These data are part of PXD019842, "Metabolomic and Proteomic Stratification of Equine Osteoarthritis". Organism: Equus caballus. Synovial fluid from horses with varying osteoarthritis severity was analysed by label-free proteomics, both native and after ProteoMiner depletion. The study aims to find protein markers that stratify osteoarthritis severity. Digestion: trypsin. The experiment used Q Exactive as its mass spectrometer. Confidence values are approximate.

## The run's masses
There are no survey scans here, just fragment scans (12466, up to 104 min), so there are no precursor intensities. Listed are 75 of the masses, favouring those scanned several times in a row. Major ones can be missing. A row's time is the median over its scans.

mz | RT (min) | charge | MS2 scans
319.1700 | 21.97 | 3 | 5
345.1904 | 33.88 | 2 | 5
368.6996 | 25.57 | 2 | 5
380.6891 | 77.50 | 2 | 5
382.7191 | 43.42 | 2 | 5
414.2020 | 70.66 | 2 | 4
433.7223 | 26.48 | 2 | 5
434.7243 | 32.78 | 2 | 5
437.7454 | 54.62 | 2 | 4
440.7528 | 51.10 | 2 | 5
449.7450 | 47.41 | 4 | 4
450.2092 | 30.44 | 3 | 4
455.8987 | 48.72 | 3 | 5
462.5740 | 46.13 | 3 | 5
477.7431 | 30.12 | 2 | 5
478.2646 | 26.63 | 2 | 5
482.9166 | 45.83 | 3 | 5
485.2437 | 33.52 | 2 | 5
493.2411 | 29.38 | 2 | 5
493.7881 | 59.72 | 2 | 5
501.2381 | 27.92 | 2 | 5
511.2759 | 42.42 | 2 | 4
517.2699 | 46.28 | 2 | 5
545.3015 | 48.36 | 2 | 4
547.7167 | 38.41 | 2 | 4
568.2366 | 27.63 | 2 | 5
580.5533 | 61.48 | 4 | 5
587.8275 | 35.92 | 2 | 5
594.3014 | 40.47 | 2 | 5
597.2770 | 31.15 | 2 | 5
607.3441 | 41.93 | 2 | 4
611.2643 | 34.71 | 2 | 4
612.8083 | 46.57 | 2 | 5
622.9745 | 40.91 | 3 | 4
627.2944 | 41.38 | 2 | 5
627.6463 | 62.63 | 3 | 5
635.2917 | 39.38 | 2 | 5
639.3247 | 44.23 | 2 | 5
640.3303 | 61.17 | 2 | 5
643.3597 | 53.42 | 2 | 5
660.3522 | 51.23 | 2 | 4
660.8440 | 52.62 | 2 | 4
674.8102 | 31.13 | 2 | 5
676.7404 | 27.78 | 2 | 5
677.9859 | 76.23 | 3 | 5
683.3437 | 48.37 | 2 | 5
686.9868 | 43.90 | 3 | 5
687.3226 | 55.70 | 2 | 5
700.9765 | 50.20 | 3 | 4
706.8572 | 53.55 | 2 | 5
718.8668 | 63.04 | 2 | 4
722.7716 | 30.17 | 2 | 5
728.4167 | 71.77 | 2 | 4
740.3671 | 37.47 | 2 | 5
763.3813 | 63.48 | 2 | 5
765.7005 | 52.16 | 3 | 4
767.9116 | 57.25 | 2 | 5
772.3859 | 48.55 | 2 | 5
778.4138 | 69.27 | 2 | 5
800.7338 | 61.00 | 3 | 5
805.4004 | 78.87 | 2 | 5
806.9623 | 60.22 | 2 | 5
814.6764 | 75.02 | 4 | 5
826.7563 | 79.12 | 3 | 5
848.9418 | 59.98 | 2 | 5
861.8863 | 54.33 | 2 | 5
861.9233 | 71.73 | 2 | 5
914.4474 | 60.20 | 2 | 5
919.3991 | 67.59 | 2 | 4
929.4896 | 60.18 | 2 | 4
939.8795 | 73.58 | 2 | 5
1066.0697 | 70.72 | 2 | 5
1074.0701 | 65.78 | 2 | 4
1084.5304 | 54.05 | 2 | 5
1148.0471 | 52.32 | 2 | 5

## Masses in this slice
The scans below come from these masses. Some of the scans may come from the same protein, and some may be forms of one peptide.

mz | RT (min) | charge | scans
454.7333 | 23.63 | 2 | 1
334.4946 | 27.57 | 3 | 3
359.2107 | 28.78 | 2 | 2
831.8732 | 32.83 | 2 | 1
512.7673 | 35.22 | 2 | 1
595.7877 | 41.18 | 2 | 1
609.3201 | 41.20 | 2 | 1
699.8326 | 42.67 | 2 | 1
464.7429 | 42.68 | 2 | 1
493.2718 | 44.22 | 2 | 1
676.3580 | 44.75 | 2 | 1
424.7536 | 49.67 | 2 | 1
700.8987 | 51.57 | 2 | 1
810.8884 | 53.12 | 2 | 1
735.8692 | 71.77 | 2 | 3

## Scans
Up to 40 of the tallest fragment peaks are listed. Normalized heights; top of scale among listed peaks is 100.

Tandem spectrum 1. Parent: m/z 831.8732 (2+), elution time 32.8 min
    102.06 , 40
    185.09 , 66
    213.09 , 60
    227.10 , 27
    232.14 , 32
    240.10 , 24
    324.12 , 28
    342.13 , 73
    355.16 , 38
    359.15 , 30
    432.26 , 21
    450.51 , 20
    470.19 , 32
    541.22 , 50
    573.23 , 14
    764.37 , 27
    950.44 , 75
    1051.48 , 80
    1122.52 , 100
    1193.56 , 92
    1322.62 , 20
Interpreted peaks: 102.06: imm. E, 185.09: a2, 213.09: b2, 227.10: internal PE, 232.14: y2, 324.12: b3-H2O, 342.13: b3, 355.16: internal PEQ, 359.15: internal ATGE, 432.26: y4, 470.19: b4, 541.22: b5, 764.37: y7, 950.44: y9, 1051.48: y10, 1122.52: y11, 1193.56: y12
Peptide call: DPEQAATGEC(cam)TATVGR
Reliability: almost certain, 99%
Not ruled out: none
From: Thiol proteinase inhibitor (KNG1, A0A5F5PUE2)

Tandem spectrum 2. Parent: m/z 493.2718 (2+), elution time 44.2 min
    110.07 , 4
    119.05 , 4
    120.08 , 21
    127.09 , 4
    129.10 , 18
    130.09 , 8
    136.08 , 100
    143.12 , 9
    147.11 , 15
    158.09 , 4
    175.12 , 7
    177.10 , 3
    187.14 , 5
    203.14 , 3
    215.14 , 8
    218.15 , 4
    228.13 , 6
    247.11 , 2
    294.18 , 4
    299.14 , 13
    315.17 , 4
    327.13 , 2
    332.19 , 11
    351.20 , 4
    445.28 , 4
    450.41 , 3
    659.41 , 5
Interpreted peaks: 129.10: y1-H2O, 130.09: y1-NH3, 136.08: imm. Y, 147.11: y1, 187.14: internal TL-CO, 215.14: internal TL, 218.15: y2, 228.13: internal IN, 299.14: a2, 315.17: y3-NH3, 327.13: b2, 332.19: y3, 445.28: y4, 659.41: y6
Peptide call: YYTLINAK
Reliability: almost certain, 99%
Not ruled out: none
From: Complement C3 (C3, A0A9L0RG95)

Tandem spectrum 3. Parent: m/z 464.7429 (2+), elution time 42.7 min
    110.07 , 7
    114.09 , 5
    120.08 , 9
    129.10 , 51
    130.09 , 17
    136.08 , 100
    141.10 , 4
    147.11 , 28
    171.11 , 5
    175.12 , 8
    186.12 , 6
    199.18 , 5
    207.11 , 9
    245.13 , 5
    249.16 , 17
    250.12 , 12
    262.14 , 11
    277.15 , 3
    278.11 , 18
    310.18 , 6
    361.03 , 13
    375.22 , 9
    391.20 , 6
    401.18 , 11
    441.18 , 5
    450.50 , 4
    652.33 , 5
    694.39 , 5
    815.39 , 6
Interpreted peaks: 129.10: y1-H2O, 130.09: y1-NH3, 136.08: imm. Y, 147.11: y1, 249.16: a2, 250.12: internal YN-CO, 262.14: y2, 277.15: b2, 278.11: internal YN, 375.22: y3, 391.20: b3, 441.18: internal YNY, 652.33: y5, 815.39: y6
Peptide call: LYNYLDK
Reliability: almost certain, 99%
Not ruled out: none
From: C4a anaphylatoxin (LOC100059239, A0A9L0R7H5)

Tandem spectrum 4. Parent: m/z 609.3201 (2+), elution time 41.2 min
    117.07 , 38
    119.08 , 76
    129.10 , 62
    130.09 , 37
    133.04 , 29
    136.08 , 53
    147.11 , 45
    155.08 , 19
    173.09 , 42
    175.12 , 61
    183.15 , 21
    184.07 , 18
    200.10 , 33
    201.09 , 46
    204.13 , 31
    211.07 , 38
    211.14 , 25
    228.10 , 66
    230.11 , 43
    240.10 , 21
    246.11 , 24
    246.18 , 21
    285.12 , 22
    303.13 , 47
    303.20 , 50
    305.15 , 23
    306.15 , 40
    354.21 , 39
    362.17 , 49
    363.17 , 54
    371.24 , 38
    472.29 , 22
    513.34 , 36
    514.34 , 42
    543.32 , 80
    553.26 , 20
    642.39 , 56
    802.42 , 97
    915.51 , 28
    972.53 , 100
Interpreted peaks: 117.07: a1, 133.04: imm. C(cam), 155.08: internal AT-H2O, 173.09: internal AT, 175.12: y1, 228.10: b2-H2O, 246.11: b2, 285.12: b3-H2O, 303.13: b3, 354.21: y3-NH3, 371.24: y3, 472.29: y4, 543.32: y5, 642.39: y6, 802.42: y7, 915.51: y8, 972.53: y9
Peptide call: (cam)-STGLC(cam)VATPVR
Reliability: more likely than not, 70%
Not ruled out: something unlisted, less likely, 30%
From: C4a anaphylatoxin (LOC100059239, A0A9L0R7H5), if the peptide is right

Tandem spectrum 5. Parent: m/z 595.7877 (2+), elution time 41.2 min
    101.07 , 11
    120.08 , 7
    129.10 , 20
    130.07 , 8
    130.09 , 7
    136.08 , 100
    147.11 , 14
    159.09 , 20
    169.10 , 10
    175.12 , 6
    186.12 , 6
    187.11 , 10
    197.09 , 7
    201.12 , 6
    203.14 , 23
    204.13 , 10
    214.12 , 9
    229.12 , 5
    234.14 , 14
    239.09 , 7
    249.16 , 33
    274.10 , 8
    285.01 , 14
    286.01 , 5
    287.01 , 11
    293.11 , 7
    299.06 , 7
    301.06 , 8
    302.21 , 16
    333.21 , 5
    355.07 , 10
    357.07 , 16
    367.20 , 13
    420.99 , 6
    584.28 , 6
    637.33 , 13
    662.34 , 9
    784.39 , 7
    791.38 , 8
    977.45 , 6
Interpreted peaks: 129.10: y1-H2O, 130.09: y1-NH3, 147.11: y1, 159.09: imm. W, 186.12: a2, 197.09: b2-NH3, 214.12: b2, 234.14: y2, 333.21: y3, 662.34: y6, 791.38: y7, 977.45: y8
Peptide call: VNWEEEAVSK
Reliability: almost certain, 99%
Not ruled out: none
From: Apolipoprotein B (APOB, A0A3Q2HRX3)

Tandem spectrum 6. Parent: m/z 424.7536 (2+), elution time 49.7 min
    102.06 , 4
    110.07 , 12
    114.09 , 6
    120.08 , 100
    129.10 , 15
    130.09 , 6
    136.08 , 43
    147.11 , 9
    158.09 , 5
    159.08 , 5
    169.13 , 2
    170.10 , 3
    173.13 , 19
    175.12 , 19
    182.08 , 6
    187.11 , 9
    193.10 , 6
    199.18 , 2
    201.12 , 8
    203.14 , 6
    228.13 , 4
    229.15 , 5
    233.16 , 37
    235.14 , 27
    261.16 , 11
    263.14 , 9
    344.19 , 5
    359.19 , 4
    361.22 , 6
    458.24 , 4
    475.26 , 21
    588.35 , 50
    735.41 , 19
Interpreted peaks: 120.08: imm. F, 158.09: y1-NH3, 175.12: y1, 187.11: internal SV, 228.13: internal LN, 233.16: a2, 261.16: b2, 344.19: y3-NH3, 361.22: y3, 458.24: y4-NH3, 475.26: y4, 588.35: y5, 735.41: y6
Peptide call: LFLNSVR
Reliability: almost certain, 99%
Not ruled out: none
From: Apolipoprotein B (APOB, A0A3Q2HRX3)

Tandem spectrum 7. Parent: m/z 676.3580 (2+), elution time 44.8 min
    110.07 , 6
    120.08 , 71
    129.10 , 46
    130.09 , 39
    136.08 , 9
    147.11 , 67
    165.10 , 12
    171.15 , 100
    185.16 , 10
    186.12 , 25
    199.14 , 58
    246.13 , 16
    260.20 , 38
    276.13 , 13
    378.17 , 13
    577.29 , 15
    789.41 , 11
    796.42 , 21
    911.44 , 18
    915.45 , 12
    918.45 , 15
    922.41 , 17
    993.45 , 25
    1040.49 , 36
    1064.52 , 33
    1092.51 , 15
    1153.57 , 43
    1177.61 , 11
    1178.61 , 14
Interpreted peaks: 129.10: y1-H2O, 130.09: y1-NH3, 147.11: y1, 171.15: a2, 199.14: b2, 260.20: y2, 577.29: y11^2, 796.42: y8, 911.44: y9, 922.41: b9, 993.45: b10, 1040.49: y10, 1064.52: a11, 1092.51: b11, 1153.57: y11
Peptide call: VVIEDGTGEAVLK + a sodium ion in place of a proton (+21.982 Da) (site open)
Reliability: highly likely, 90%
Not ruled out: none
From: Complement C3 (C3, A0A9L0RG95)

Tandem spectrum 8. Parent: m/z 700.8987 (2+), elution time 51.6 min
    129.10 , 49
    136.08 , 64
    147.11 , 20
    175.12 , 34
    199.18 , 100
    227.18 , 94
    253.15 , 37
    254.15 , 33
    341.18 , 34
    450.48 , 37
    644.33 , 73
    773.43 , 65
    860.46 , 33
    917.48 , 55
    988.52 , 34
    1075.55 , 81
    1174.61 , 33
Interpreted peaks: 136.08: imm. Y, 175.12: y1, 199.18: a2, 227.18: b2, 773.43: y7, 860.46: y8, 917.48: y9, 988.52: y10, 1075.55: y11, 1174.61: y12
Peptide call: LLVSAGSPYPAVAR
Reliability: almost certain, 99%
Not ruled out: none
From: C4a anaphylatoxin (LOC100059239, A0A9L0R7H5)

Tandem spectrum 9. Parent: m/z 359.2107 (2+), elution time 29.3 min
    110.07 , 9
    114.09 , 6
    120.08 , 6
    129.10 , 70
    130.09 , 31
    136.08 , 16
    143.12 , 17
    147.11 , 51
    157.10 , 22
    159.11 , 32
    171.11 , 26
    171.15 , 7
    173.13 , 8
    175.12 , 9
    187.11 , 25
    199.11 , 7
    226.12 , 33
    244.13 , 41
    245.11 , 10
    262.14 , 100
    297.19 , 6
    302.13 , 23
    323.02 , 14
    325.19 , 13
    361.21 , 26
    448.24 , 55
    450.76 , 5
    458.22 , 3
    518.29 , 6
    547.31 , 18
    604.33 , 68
Interpreted peaks: 129.10: y1-H2O, 130.09: y1-NH3, 143.12: a2, 147.11: y1, 157.10: internal GV, 159.11: internal VS-CO, 171.11: b2, 187.11: internal VS, 244.13: y2-H2O, 245.11: y2-NH3, 262.14: y2, 302.13: internal SVD, 361.21: y3, 448.24: y4, 547.31: y5, 604.33: y6
Peptide call: LGVSVDK
Reliability: almost certain, 99%
Not ruled out: none
From: Complement component C8 beta chain (C8B, A0A3Q2LBD1)

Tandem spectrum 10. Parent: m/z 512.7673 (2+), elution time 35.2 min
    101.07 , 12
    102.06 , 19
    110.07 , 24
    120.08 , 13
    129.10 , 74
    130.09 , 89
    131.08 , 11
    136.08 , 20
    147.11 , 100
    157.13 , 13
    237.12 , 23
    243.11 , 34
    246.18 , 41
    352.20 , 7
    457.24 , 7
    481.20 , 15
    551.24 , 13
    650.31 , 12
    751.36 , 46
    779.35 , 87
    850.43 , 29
Interpreted peaks: 101.07: imm. Q, 102.06: imm. E, 129.10: y1-H2O, 130.09: y1-NH3, 131.08: a2, 147.11: y1, 246.18: y2, 551.24: b5, 650.31: b6, 751.36: a7, 779.35: b7
Peptide call: TGLQEVEVK with a sodium ion in place of a proton (+21.982 Da); the site is not settled
Reliability: highly likely, 90%
Not ruled out: none
From: Complement C3 (C3, A0A9L0RG95)

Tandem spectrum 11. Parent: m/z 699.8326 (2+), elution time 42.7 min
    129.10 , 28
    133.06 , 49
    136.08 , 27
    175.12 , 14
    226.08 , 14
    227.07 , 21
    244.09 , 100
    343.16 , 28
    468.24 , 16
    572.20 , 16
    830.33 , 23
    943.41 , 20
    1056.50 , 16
Interpreted peaks: 129.10: y1-H2O, 136.08: imm. Y, 226.08: b2-H2O, 227.07: b2-NH3, 244.09: b2, 343.16: b3, 468.24: y4, 830.33: y7, 943.41: y8, 1056.50: y9
Peptide call: DQVLISC(cam)DTGYK
Reliability: highly likely, 90%
Not ruled out: none
From: Complement C1s subcomponent (MASP1, A0A3Q2LEZ9)

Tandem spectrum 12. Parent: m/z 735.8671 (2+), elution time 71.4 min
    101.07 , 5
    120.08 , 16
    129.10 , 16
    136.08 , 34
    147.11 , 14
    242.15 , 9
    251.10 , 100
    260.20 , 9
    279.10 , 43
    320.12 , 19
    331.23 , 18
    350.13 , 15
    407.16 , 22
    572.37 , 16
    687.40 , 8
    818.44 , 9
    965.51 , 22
Interpreted peaks: 120.08: imm. F, 129.10: y1-H2O, 136.08: imm. Y, 147.11: y1, 242.15: internal AGL, 251.10: a2, 260.20: y2, 279.10: b2, 331.23: y3, 350.13: b3, 407.16: b4, 572.37: y6, 687.40: y7, 818.44: y8, 965.51: y9
Peptide call: DYAGVFMDAGLALK
Reliability: almost certain, 99%
Not ruled out: none
From: Complement C3 (C3, A0A9L0RG95)

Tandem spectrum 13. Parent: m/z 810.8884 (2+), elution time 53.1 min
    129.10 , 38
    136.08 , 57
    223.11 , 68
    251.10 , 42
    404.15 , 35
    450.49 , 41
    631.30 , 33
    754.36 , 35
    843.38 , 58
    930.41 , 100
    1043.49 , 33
Interpreted peaks: 136.08: imm. Y, 223.11: a2, 251.10: b2, 631.30: y5, 843.38: y7, 930.41: y8, 1043.49: y9
Peptide call: SYVDLISPDC(cam)QAPR
Reliability: highly likely, 90%
Not ruled out: none
From: Transcobalamin-2 (TCN2, A0A9L0TR27)

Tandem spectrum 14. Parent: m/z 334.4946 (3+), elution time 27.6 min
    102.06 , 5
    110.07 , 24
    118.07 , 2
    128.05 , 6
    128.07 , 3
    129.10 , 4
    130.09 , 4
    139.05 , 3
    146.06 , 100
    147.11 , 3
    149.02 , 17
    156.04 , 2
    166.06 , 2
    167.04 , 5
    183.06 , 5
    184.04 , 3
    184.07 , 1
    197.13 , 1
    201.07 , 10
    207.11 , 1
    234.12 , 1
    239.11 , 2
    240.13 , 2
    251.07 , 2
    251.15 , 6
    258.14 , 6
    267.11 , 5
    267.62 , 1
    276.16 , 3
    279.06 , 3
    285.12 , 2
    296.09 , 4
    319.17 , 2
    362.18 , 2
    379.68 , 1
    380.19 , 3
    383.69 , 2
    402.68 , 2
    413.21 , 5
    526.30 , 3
Interpreted peaks: -
Peptide call: unidentified

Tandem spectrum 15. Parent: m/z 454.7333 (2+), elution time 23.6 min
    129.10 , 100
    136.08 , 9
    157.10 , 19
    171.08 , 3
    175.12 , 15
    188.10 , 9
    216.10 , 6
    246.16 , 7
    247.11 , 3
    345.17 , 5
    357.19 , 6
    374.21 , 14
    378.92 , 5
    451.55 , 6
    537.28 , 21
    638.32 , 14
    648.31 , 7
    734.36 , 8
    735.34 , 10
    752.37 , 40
Interpreted peaks: 129.10: a2, 136.08: imm. Y, 157.10: b2, 175.12: y1, 188.10: internal NT-CO, 216.10: internal NT, 246.16: y2, 357.19: y3-NH3, 374.21: y3, 537.28: y4, 638.32: y5, 735.34: y6-NH3, 752.37: y6
Peptide call: GVNTYQAR
Reliability: almost certain, 99%
Not ruled out: none
From: Complement C1r subcomponent (C1R, F6Z5L1)

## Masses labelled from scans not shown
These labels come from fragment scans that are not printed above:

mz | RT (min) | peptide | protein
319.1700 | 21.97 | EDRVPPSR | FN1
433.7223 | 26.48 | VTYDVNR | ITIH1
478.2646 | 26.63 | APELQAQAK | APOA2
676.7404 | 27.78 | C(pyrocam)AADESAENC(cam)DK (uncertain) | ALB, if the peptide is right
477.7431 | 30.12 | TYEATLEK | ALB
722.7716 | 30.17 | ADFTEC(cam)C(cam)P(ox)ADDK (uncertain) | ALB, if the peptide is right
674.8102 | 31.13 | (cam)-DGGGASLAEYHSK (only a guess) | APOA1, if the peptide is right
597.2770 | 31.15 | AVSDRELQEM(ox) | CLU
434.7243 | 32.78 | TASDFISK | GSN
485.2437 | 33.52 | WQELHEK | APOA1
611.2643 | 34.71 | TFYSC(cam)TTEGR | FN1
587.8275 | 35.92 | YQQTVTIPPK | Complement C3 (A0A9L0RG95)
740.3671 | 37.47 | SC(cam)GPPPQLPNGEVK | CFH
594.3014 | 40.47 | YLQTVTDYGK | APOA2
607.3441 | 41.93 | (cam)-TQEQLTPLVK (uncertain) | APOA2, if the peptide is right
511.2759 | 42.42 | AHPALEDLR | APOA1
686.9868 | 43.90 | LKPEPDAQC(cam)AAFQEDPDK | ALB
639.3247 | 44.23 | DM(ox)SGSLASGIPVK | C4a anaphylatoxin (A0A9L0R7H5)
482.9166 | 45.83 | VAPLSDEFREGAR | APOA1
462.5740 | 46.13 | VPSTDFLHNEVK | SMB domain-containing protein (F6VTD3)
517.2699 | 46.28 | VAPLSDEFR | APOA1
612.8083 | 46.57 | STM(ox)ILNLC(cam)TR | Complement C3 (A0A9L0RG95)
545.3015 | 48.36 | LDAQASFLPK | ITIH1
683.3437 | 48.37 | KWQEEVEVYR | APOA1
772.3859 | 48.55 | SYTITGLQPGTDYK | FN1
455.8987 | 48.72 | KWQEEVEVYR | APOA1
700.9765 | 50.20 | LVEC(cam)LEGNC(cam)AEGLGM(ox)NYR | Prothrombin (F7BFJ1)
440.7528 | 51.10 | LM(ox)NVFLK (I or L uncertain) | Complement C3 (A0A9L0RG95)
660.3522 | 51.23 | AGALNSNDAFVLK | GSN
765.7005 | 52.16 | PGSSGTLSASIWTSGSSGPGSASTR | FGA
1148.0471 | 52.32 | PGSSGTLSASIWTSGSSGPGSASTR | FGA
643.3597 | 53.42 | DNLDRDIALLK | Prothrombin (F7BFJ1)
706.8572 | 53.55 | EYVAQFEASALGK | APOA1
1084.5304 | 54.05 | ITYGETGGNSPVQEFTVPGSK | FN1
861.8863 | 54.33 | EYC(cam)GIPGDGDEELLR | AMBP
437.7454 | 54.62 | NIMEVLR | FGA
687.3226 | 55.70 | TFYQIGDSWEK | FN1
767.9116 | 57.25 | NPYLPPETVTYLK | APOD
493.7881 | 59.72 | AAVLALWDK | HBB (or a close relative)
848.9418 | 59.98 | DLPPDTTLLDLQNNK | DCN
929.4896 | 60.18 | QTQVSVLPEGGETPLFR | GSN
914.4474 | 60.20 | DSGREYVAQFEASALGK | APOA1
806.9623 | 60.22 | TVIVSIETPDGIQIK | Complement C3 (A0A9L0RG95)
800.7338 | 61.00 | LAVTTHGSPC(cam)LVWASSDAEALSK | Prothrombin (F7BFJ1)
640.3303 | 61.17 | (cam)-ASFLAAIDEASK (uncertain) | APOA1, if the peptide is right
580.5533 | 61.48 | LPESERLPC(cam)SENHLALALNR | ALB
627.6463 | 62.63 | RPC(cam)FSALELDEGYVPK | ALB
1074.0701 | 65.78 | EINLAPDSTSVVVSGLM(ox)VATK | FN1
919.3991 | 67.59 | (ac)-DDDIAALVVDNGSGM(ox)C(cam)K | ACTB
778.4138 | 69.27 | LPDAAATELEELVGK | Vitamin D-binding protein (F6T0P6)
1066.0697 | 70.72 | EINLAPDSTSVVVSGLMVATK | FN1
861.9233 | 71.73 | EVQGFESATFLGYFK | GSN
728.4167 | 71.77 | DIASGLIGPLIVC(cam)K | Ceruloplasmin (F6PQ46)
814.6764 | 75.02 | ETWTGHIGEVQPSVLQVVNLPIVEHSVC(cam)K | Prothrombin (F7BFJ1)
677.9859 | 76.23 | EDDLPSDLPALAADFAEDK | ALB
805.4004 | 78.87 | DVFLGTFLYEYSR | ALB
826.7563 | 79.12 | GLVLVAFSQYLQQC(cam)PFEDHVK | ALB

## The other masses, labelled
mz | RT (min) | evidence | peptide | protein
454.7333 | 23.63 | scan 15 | GVNTYQAR | C1R
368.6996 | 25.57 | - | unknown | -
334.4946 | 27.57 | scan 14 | unknown | -
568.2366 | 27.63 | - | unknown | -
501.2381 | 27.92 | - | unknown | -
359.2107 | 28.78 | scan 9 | LGVSVDK | C8B
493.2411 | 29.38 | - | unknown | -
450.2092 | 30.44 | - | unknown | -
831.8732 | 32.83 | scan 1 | DPEQAATGEC(cam)TATVGR | KNG1
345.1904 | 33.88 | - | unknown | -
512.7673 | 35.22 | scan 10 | TGLQEVEVK + a sodium ion in place of a proton (+21.982 Da) (site open) | Complement C3 (A0A9L0RG95)
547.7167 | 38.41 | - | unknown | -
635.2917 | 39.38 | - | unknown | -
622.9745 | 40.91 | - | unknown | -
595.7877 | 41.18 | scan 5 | VNWEEEAVSK | APOB
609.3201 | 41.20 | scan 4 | (cam)-STGLC(cam)VATPVR (uncertain) | C4a anaphylatoxin (A0A9L0R7H5), if the peptide is right
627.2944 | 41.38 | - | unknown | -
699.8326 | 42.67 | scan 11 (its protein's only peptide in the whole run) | DQVLISC(cam)DTGYK | MASP1 (rests on one peptide)
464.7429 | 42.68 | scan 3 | LYNYLDK | C4a anaphylatoxin (A0A9L0R7H5)
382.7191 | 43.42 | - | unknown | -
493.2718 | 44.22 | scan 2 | YYTLINAK | Complement C3 (A0A9L0RG95)
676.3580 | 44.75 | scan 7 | VVIEDGTGEAVLK + a sodium ion in place of a proton (+21.982 Da) (site open) | Complement C3 (A0A9L0RG95)
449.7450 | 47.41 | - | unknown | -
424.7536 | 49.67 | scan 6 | LFLNSVR | APOB
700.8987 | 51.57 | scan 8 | LLVSAGSPYPAVAR | C4a anaphylatoxin (A0A9L0R7H5)
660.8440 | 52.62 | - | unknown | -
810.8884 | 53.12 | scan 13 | SYVDLISPDC(cam)QAPR | TCN2
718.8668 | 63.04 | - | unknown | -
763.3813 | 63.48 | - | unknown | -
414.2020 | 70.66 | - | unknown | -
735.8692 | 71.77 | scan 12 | DYAGVFMDAGLALK | Complement C3 (A0A9L0RG95)
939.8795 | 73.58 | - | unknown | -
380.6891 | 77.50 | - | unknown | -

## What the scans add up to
- Scans 2, 7, 10 and 12: 4 peptides of Complement C3 (C3, A0A9L0RG95). These scans cover residues 364-376, 606-613, 706-719 and 978-986 of its 1736 residues.
- Scans 3 and 8: 2 peptides of C4a anaphylatoxin (LOC100059239, A0A9L0R7H5). These scans cover residues 445-458 and 855-861 of its 1744 residues. Scan 4 may belong here too.
- Scans 5 and 6: 2 peptides of Apolipoprotein B (APOB, A0A3Q2HRX3). These scans cover residues 793-799 and 4044-4053 of its 4562 residues.